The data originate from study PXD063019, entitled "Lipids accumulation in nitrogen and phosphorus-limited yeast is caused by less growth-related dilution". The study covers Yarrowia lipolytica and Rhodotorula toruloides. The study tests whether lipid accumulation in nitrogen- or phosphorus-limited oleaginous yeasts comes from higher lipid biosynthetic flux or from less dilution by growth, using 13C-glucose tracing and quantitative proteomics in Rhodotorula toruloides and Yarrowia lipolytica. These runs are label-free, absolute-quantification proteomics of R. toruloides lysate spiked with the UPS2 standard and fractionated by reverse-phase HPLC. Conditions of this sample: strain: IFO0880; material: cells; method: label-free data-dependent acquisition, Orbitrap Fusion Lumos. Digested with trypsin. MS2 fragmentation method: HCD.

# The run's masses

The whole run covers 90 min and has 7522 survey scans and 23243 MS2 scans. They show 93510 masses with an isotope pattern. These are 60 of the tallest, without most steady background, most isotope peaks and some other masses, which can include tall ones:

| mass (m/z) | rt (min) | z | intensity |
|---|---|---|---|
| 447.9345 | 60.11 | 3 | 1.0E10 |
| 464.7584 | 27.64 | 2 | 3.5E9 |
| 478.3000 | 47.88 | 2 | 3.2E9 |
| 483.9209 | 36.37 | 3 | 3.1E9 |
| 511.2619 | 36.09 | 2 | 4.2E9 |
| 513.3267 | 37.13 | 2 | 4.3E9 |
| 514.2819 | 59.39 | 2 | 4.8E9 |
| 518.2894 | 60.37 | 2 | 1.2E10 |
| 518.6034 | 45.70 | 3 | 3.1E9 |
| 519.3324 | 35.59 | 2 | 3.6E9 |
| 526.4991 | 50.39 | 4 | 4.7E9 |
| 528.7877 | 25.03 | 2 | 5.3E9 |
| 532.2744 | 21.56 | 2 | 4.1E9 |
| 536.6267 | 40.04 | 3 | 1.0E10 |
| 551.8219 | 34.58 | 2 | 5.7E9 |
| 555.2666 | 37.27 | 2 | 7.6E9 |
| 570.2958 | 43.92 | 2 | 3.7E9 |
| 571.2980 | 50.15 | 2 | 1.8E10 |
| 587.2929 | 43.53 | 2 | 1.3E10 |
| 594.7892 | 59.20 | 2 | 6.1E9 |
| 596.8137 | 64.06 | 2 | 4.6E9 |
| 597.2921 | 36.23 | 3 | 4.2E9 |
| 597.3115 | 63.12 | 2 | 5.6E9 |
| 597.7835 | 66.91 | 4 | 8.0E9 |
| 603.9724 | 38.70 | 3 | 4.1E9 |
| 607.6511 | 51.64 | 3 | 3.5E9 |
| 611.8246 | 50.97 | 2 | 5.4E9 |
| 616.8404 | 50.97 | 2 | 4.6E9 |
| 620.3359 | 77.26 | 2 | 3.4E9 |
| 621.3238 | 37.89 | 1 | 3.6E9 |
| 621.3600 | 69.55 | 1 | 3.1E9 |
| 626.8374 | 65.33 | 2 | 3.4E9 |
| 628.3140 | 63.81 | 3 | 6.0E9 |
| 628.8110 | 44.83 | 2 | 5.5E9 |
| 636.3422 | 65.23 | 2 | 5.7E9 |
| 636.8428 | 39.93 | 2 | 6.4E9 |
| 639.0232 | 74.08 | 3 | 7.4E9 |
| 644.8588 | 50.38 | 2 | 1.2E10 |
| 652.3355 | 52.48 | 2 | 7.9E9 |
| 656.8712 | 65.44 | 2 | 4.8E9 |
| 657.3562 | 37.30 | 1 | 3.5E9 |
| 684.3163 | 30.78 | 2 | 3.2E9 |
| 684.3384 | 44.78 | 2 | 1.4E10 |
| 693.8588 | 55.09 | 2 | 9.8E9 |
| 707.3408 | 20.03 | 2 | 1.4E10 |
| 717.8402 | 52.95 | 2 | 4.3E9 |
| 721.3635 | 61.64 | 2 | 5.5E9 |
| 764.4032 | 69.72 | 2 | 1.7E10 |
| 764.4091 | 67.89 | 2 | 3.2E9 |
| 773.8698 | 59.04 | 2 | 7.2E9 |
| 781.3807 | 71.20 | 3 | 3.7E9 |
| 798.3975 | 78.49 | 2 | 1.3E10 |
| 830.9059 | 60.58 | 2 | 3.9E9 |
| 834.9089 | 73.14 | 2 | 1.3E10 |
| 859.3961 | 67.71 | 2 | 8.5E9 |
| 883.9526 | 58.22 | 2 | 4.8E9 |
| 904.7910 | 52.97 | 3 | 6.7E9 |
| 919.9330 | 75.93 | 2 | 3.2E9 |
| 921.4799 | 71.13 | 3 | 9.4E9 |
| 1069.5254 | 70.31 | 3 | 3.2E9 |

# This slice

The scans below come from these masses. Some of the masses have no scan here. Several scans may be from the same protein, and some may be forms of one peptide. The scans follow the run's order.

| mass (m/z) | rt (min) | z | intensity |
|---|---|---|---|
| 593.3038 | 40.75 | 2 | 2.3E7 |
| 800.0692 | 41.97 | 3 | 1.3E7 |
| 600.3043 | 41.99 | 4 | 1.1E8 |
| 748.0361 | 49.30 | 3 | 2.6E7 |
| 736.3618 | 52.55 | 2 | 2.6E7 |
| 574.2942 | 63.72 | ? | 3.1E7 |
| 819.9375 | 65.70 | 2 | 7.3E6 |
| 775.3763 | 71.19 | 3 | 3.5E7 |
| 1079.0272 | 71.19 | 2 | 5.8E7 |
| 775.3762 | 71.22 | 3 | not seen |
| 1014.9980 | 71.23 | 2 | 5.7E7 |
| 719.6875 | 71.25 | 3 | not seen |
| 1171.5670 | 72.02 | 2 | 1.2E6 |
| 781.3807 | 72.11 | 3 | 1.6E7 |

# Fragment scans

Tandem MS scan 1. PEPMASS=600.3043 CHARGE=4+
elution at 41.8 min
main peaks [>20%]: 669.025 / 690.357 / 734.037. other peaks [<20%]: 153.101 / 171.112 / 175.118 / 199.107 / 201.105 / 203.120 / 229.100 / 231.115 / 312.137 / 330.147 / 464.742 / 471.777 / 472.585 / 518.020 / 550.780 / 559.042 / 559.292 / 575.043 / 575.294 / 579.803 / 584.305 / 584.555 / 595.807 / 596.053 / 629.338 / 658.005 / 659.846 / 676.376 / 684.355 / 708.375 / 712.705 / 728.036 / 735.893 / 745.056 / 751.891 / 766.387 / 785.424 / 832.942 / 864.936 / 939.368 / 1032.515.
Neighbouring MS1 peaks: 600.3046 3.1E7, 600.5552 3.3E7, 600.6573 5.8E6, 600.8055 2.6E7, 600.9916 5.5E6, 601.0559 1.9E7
Annotation: 175.118 is y1 | 471.777 is y8²⁺ | 659.846 is y12²⁺ | 708.375 is y13²⁺ | 472.585 is y13³⁺ | 751.891 is y14²⁺ | 864.936 is y16²⁺ | 658.005 is y18³⁺ | 690.357 is y19³⁺ | 518.020 is y19⁴⁺ | 734.037 is y20³⁺ | 550.780 is y20⁴⁺ | 766.387 is y21³⁺ | 575.043 is y21⁴⁺ | 199.107 is b2 | 330.147 is b3 | 676.376 is y13-CH4SO²⁺ | 832.942 is y16-CH4SO²⁺ | 312.137 is b3-H2O | 171.112 is a2 | 584.305 is p-CH4SO⁴⁺ | 595.807 is p-H2O⁴⁺ | 596.053 is p-NH3⁴⁺ | 201.105 is internal-PM-CO | 229.100 is internal-PM | 575.294 is y21⁴⁺ 13C | 584.555 is p-CH4SO⁴⁺ 13C
Suggested sequence: TPMPSRPESPGAM(+15.99)TPSINSLRR, probability 0.90

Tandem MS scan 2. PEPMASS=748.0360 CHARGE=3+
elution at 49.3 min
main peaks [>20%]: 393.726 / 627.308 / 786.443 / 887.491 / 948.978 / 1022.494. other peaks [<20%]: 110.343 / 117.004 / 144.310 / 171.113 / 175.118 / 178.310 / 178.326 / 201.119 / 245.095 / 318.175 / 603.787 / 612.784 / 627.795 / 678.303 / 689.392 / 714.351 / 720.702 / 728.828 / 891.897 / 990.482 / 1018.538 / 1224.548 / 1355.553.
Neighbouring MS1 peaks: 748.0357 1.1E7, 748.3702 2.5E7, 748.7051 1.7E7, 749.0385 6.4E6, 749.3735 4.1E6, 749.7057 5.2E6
Relative to scan 1, the neutral mass is about 156.10 Da lighter. The peaks in common include that scan's y1. Shifted by that mass, divided by the ion's charge: scan 1's y8²⁺ to 393.726 (y7²⁺ here), y21³⁺ to 714.351 (y20³⁺ here).
Annotation: 175.118 is y1 | 689.392 is y6 | 786.443 is y7 | 393.726 is y7²⁺ | 887.491 is y8 | 1018.538 is y9 | 948.978 is y18²⁺ | 1022.494 is y19²⁺ | 714.351 is y20³⁺ | 612.784 is b12²⁺ | 678.303 is b13²⁺ | 728.828 is b14²⁺ | 171.113 is a2 | 245.095 is internal-PM(+15.99)
Suggested sequence: TPM(+15.99)PSRPESPGAMTPSINSLR, probability 0.90

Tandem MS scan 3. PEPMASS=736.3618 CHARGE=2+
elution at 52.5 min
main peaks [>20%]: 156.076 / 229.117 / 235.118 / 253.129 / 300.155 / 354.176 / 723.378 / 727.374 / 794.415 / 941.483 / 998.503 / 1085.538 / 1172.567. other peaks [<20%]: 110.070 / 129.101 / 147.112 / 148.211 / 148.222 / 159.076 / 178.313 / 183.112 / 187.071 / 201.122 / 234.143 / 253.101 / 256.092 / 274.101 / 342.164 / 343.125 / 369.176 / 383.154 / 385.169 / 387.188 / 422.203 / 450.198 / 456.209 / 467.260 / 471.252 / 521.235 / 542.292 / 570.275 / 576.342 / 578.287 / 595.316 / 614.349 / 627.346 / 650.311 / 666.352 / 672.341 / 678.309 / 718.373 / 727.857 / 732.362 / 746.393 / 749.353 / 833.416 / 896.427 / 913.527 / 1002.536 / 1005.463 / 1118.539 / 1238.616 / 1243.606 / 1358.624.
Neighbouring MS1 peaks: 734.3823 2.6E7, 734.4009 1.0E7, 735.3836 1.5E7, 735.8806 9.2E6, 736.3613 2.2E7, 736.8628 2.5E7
Annotation: 156.076 is y1 | 253.129 is y2 | 354.176 is y3 | 467.260 is y4 | 595.316 is y5 | 666.352 is y6 | 723.378 is y7 | 794.415 is y8 | 941.483 is y9 | 998.503 is y10 | 1085.538 is y11 | 1172.567 is y12 | 1243.606 is y13 | 1358.624 is y14 | 229.117 is b2 | 300.155 is b3 | 387.188 is b4 | 678.309 is b7 | 749.353 is b8 | 1005.463 is b11 | 1118.539 is b12 | 235.118 is y2-H2O | 578.287 is y5-NH3 | 369.176 is b4-H2O | 456.209 is b5-H2O | 201.122 is a2 | 650.311 is a7 | 159.076 is internal-AS | 187.071 is internal-DA | 256.092 is internal-DAS-H2O | 274.101 is internal-DAS | 110.070 is imm. H
Suggested sequence: LDASSGFAGAQITPH, probability 0.99

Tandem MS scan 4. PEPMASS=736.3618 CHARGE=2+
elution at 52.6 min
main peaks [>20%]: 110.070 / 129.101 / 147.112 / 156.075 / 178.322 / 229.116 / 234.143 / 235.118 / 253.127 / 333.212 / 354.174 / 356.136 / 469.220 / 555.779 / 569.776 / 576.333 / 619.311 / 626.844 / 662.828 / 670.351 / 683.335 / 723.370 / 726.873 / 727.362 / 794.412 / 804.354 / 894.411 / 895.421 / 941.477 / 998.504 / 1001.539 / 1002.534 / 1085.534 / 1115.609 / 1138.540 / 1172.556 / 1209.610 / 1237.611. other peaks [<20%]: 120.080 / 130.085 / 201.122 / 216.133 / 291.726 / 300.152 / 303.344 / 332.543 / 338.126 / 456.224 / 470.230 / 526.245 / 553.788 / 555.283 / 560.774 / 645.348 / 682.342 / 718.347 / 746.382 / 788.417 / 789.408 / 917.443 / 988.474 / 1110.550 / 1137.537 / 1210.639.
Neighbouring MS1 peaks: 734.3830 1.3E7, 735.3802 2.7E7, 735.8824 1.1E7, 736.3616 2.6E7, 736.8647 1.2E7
The same precursor as scan 3 and at about the same time. Recurring here: that scan's y2, y3, y7, y8, y9, y10, y11 and y12.
Annotation: 156.075 is y1 | 253.127 is y2 | 354.174 is y3 | 723.370 is y7 | 794.412 is y8 | 941.477 is y9 | 998.504 is y10 | 1085.534 is y11 | 1172.556 is y12 | 229.116 is b2 | 300.152 is b3 | 235.118 is y2-H2O | 201.122 is a2 | 110.070 is imm. H | 120.080 is imm. F
Suggested sequence: LDASSGFAGAQITPH, probability 0.99

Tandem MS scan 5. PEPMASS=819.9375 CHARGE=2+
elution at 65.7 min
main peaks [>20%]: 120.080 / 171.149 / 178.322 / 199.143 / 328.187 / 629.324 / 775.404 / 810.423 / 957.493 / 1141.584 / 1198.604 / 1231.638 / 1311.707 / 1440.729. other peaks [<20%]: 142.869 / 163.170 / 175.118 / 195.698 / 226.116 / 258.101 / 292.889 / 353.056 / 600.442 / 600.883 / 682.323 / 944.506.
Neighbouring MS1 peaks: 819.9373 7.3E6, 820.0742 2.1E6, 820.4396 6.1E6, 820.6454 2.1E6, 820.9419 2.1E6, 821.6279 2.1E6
Annotation: 175.118 is y1 | 629.324 is y5 | 957.493 is y8 | 1141.584 is y10 | 1198.604 is y11 | 1440.729 is y13 | 199.143 is b2 | 328.187 is b3 | 171.149 is a2
Suggested sequence: VVELGPSTNLPDELR, probability 0.99

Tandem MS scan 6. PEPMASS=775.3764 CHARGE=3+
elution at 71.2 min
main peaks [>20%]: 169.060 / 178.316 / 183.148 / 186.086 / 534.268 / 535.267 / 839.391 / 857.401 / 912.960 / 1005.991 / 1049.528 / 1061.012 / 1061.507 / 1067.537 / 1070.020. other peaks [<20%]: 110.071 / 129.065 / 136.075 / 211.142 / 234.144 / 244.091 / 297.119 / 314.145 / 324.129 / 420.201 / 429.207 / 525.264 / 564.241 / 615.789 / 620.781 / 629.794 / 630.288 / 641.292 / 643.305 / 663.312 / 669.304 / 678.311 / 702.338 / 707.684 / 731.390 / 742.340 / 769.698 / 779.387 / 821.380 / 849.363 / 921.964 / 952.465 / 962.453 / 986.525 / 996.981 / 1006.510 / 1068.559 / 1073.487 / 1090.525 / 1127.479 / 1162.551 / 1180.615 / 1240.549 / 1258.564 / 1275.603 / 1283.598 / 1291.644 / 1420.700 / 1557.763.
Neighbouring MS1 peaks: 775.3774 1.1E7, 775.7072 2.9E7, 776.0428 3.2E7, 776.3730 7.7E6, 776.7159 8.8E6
Annotation: no ion series assigned
Suggested sequence: unidentified

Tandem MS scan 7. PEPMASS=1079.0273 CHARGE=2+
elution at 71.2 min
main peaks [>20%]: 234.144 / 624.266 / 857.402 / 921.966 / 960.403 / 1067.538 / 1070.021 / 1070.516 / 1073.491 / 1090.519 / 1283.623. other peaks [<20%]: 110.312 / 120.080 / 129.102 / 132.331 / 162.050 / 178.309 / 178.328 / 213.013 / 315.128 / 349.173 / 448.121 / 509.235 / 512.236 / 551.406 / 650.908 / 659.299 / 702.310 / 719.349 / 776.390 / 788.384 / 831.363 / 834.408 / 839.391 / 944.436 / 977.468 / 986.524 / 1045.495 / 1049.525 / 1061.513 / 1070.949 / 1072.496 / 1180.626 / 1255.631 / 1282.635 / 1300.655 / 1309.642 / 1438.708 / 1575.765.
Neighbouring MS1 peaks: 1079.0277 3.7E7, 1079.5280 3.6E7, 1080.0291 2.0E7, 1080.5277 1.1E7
Annotation: 234.144 is y2 | 349.173 is y3 | 512.236 is y4 | 659.299 is y5 | 857.402 is y7 | 1067.538 is y9 | 1180.626 is y10 | 1309.642 is y11 | 1438.708 is y12 | 1575.765 is y13 | 788.384 is y13²⁺ | 921.966 is y16²⁺ | 315.128 is b3 | 719.349 is b7 | 1090.519 is b10 | 1300.655 is b12 | 129.102 is y1-H2O | 839.391 is y7-H2O | 1049.525 is y9-H2O | 977.468 is y17-H2O²⁺ | 702.310 is b7-NH3 | 831.363 is b8-NH3 | 960.403 is b9-NH3 | 1072.496 is b10-H2O | 1073.491 is b10-NH3 | 1282.635 is b12-H2O | 1283.623 is b12-NH3 | 1070.021 is p-H2O²⁺ | 1070.516 is p-NH3²⁺ | 509.235 is internal-LHEE | 624.266 is internal-PTFYD | 120.080 is imm. F
Suggested sequence: QGEPGLHEEIPIPTFYDSK, probability 0.99

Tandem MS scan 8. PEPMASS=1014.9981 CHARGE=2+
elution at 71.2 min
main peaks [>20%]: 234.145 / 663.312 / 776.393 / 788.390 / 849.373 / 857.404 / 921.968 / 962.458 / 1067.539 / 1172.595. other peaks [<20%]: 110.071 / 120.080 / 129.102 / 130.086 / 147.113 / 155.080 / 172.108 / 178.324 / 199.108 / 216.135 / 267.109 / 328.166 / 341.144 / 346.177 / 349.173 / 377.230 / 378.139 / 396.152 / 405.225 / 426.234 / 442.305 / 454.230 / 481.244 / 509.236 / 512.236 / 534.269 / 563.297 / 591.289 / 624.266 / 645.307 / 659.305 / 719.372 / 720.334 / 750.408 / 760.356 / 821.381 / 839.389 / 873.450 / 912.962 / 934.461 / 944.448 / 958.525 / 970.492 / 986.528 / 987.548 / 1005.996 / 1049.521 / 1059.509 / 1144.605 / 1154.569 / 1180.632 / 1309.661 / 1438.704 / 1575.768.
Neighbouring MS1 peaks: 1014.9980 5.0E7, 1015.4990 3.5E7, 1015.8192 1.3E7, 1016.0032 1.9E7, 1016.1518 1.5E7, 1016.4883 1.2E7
Against scan 7, the neutral mass is about 128.06 Da lighter. The peaks in common include scan 7's y7, y9, y10, y11, y12, y13, y13²⁺ and y16²⁺. Moved by the same mass: that scan's b7 to 591.289 (b6 here), b10 to 962.458 (b9 here), b12 to 1172.595 (b11 here).
Annotation: 147.113 is y1 | 234.145 is y2 | 349.173 is y3 | 512.236 is y4 | 659.305 is y5 | 760.356 is y6 | 857.404 is y7 | 970.492 is y8 | 1067.539 is y9 | 534.269 is y9²⁺ | 1180.632 is y10 | 1309.661 is y11 | 1438.704 is y12 | 1575.768 is y13 | 788.390 is y13²⁺ | 873.450 is y15²⁺ | 921.968 is y16²⁺ | 341.144 is b4 | 454.230 is b5 | 591.289 is b6 | 720.334 is b7 | 849.373 is b8 | 962.458 is b9 | 1059.509 is b10 | 1172.595 is b11 | 129.102 is y1-H2O | 130.086 is y1-NH3 | 216.135 is y2-H2O | 839.389 is y7-H2O | 1049.521 is y9-H2O | 912.962 is y16-H2O²⁺ | 944.448 is b9-H2O | 426.234 is a5 | 563.297 is a6 | 821.381 is a8 | 934.461 is a9 | 1144.605 is a11 | 1005.996 is p-H2O²⁺ | 155.080 is internal-PG | 199.108 is internal-PT | 267.109 is internal-HE | 328.166 is internal-PTF-H2O | 346.177 is internal-PTF | 378.139 is internal-HEE-H2O | 396.152 is internal-HEE | 405.225 is internal-PGLH | 509.236 is internal-LHEE | 624.266 is internal-PTFYD | 663.312 is internal-PGLHEE | 719.372 is internal-PIPTFY | 110.071 is imm. H | 120.080 is imm. F
Suggested sequence: GEPGLHEEIPIPTFYDSK, probability 0.99

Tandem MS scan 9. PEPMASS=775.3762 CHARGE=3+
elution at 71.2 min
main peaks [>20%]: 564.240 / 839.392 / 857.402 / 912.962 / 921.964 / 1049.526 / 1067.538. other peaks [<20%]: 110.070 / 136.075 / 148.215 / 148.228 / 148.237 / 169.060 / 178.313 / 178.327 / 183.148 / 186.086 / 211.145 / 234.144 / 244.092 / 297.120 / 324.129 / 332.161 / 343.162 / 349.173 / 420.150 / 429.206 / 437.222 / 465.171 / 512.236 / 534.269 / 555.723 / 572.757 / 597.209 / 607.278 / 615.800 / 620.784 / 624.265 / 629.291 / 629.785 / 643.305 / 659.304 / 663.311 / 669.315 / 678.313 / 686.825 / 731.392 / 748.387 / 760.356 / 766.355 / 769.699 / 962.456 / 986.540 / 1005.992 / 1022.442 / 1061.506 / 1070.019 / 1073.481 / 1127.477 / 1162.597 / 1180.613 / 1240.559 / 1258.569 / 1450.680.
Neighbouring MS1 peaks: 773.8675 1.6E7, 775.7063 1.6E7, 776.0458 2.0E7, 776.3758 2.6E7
Against scan 7, this peptide measures about 167.07 Da heavier. Shared peaks include scan 7's y2, y3, y4, y5, y7, y9, y10 and y16²⁺.
Annotation: 234.144 is y2 | 349.173 is y3 | 512.236 is y4 | 659.304 is y5 | 760.356 is y6 | 857.402 is y7 | 429.206 is y7²⁺ | 1067.538 is y9 | 534.269 is y9²⁺ | 1180.613 is y10 | 921.964 is y16²⁺ | 1005.992 is y18²⁺ | 1070.019 is y19²⁺ | 186.086 is b2 | 572.757 is b11²⁺ | 629.291 is b12²⁺ | 839.392 is y7-H2O | 1049.526 is y9-H2O | 1162.597 is y10-H2O | 912.962 is y16-H2O²⁺ | 1061.506 is y19-NH3²⁺ | 169.060 is b2-NH3 | 297.120 is b3-NH3 | 465.171 is b5-NH3 | 1127.477 is b11-NH3 | 564.240 is b11-NH3²⁺ | 1240.559 is b12-NH3 | 620.784 is b12-NH3²⁺ | 669.315 is b13-NH3²⁺ | 1450.680 is b14-NH3 | 769.699 is p-NH3³⁺ | 183.148 is internal-IP-CO | 211.145 is internal-IP | 624.265 is internal-PTFYD | 663.311 is internal-PGLHEE | 110.070 is imm. H | 136.075 is imm. Y
Suggested sequence: GQQGE(-18.01)PGLHEEIPIPTFYDSK, probability 0.65; or GQQGEPGLHEE(-18.01)IPIPTFYDSK, probability 0.10; or GQQGEPGLHE(-18.01)EIPIPTFYDSK, probability 0.10

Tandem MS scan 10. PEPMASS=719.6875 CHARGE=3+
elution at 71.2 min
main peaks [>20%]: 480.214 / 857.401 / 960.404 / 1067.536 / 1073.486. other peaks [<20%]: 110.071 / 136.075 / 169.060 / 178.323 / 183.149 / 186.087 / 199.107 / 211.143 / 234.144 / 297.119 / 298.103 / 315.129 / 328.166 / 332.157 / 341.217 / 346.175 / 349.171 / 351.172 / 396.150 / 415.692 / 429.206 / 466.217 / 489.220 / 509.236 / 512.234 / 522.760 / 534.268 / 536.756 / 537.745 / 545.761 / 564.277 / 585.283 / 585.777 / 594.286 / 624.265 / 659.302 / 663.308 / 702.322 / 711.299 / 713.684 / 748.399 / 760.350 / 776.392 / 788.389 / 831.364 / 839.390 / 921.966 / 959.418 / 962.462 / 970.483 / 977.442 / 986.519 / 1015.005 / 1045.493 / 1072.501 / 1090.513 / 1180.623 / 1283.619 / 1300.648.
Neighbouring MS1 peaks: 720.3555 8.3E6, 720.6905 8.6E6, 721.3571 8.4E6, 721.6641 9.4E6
Same neutral mass as scan 7, at another charge and at about the same time. The peaks in common include that scan's y3, y4, y5, y7, y9, y10, y13²⁺ and y16²⁺.
Annotation: 234.144 is y2 | 349.171 is y3 | 512.234 is y4 | 659.302 is y5 | 760.350 is y6 | 857.401 is y7 | 429.206 is y7²⁺ | 970.483 is y8 | 1067.536 is y9 | 534.268 is y9²⁺ | 1180.623 is y10 | 788.389 is y13²⁺ | 921.966 is y16²⁺ | 1015.005 is y18²⁺ | 186.087 is b2 | 315.129 is b3 | 489.220 is b9²⁺ | 1090.513 is b10 | 545.761 is b10²⁺ | 594.286 is b11²⁺ | 1300.648 is b12 | 962.462 is b17²⁺ | 839.390 is y7-H2O | 169.060 is b2-NH3 | 297.119 is b3-H2O | 298.103 is b3-NH3 | 564.277 is b6-H2O | 702.322 is b7-NH3 | 351.172 is b7-H2O²⁺ | 831.364 is b8-NH3 | 415.692 is b8-H2O²⁺ | 959.418 is b9-H2O | 960.404 is b9-NH3 | 480.214 is b9-H2O²⁺ | 1072.501 is b10-H2O | 1073.486 is b10-NH3 | 536.756 is b10-H2O²⁺ | 585.283 is b11-H2O²⁺ | 585.777 is b11-NH3²⁺ | 1283.619 is b12-NH3 | 713.684 is p-H2O³⁺ | 183.149 is internal-IP-CO | 199.107 is internal-PT | 211.143 is internal-IP | 328.166 is internal-PTF-H2O | 346.175 is internal-PTF | 396.150 is internal-HEE | 509.236 is internal-LHEE | 624.265 is internal-PTFYD | 663.308 is internal-PGLHEE | 711.299 is internal-PTFYDS | 110.071 is imm. H | 136.075 is imm. Y
Suggested sequence: QGEPGLHEEIPIPTFYDSK, probability 0.99

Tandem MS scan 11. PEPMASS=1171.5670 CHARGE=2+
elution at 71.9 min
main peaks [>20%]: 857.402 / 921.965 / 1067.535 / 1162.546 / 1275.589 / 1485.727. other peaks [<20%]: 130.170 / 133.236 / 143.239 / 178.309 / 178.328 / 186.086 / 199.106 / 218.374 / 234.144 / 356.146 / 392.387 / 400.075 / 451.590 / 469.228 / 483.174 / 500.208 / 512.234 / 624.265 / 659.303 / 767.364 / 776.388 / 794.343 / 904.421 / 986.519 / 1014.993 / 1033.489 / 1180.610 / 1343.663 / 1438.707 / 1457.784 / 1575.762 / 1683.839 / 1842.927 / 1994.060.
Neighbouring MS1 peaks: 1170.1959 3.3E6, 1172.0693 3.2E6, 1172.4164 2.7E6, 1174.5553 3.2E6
Compared with scan 10, the neutral mass is about 185.08 Da heavier. Recurring here: scan 10's y2, y4, y5, y7, y9, y10, y16²⁺ and y18²⁺. Shifted by that mass: that scan's b3 to 500.208 (b5 here), b10 to 1275.589 (b12 here), b12 to 1485.727 (b14 here).
Annotation: 234.144 is y2 | 512.234 is y4 | 659.303 is y5 | 857.402 is y7 | 1067.535 is y9 | 1180.610 is y10 | 1438.707 is y12 | 1575.762 is y13 | 1842.927 is y16 | 921.965 is y16²⁺ | 1014.993 is y18²⁺ | 186.086 is b2 | 500.208 is b5 | 767.364 is b8 | 904.421 is b9 | 1275.589 is b12 | 1485.727 is b14 | 1683.839 is b16 | 1162.546 is p-H2O²⁺ | 199.106 is internal-PT | 469.228 is internal-EEIP | 624.265 is internal-PTFYD
Suggested sequence: GQQGEPGLHEEIPIPTFYDSK, probability 0.99

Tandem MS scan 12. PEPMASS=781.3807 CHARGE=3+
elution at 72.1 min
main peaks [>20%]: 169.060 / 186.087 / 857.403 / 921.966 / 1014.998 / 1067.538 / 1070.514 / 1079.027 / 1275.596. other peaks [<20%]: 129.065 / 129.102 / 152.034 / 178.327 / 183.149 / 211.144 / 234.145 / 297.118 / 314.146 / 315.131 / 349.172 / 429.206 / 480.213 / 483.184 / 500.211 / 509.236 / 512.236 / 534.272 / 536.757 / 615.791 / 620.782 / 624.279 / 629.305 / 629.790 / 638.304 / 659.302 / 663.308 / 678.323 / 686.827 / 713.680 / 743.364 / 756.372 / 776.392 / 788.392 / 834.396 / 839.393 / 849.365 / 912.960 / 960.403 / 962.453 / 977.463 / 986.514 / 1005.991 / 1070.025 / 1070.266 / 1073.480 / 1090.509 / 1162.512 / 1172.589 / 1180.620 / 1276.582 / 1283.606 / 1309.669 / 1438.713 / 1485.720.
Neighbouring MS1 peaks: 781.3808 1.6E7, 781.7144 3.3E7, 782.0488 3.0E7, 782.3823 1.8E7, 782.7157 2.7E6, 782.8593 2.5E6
Same neutral mass as scan 11, in a different charge state and at about the same time. Recurring here: scan 11's y4, y5, y7, y9, y10, y12, y16²⁺ and y18²⁺.
Annotation: 234.145 is y2 | 349.172 is y3 | 512.236 is y4 | 659.302 is y5 | 857.403 is y7 | 429.206 is y7²⁺ | 1067.538 is y9 | 534.272 is y9²⁺ | 1180.620 is y10 | 1309.669 is y11 | 1438.713 is y12 | 788.392 is y13²⁺ | 921.966 is y16²⁺ | 1014.998 is y18²⁺ | 1079.027 is y19²⁺ | 186.087 is b2 | 314.146 is b3 | 500.211 is b5 | 1162.512 is b11 | 1275.596 is b12 | 638.304 is b12²⁺ | 686.827 is b13²⁺ | 1485.720 is b14 | 743.364 is b14²⁺ | 129.102 is y1-H2O | 839.393 is y7-H2O | 912.960 is y16-H2O²⁺ | 1005.991 is y18-H2O²⁺ | 1070.025 is y19-H2O²⁺ | 1070.514 is y19-NH3²⁺ | 169.060 is b2-NH3 | 297.118 is b3-NH3 | 483.184 is b5-NH3 | 629.790 is b12-NH3²⁺ | 678.323 is b13-NH3²⁺ | 183.149 is internal-IP-CO | 211.144 is internal-IP | 315.131 is internal-QGE | 509.236 is internal-LHEE | 663.308 is internal-PGLHEE
Suggested sequence: GQQGEPGLHEEIPIPTFYDSK, probability 0.99

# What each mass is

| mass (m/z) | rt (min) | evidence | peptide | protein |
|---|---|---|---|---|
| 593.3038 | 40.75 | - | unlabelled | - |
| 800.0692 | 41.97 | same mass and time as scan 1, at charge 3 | TPMPSRPESPGAM(+15.99)TPSINSLRR | Pyruvate carboxylase (A0A0K3CJJ9) |
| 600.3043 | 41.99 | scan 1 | TPMPSRPESPGAM(+15.99)TPSINSLRR | Pyruvate carboxylase (A0A0K3CJJ9) |
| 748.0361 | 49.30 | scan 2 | TPM(+15.99)PSRPESPGAMTPSINSLR | Pyruvate carboxylase (A0A0K3CJJ9) |
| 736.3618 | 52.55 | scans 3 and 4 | LDASSGFAGAQITPH | Pyruvate carboxylase (A0A0K3CJJ9) |
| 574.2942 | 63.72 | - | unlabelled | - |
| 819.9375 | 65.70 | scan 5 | VVELGPSTNLPDELR | Pyruvate carboxylase (A0A0K3CJJ9) |
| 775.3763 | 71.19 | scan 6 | unlabelled | - |
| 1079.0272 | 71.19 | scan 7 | QGEPGLHEEIPIPTFYDSK | Pyruvate carboxylase (A0A0K3CJJ9) |
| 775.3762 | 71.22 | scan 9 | GQQGE(-18.01)PGLHEEIPIPTFYDSK (site uncertain) | Pyruvate carboxylase (A0A0K3CJJ9) |
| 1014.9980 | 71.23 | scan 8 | GEPGLHEEIPIPTFYDSK | Pyruvate carboxylase (A0A0K3CJJ9) |
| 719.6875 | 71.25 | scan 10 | QGEPGLHEEIPIPTFYDSK | Pyruvate carboxylase (A0A0K3CJJ9) |
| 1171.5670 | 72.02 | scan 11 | GQQGEPGLHEEIPIPTFYDSK | Pyruvate carboxylase (A0A0K3CJJ9) |
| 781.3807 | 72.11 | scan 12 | GQQGEPGLHEEIPIPTFYDSK | Pyruvate carboxylase (A0A0K3CJJ9) |

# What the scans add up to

- Scans 1, 2, 3, 4, 5, 7, 8, 9, 10, 11 and 12: 7 peptides of Pyruvate carboxylase (FGENESH: predicted gene_9.320, A0A0K3CJJ9). These scans cover residues 10-31, 275-289, 407-421 and 516-536 of its 1190 residues.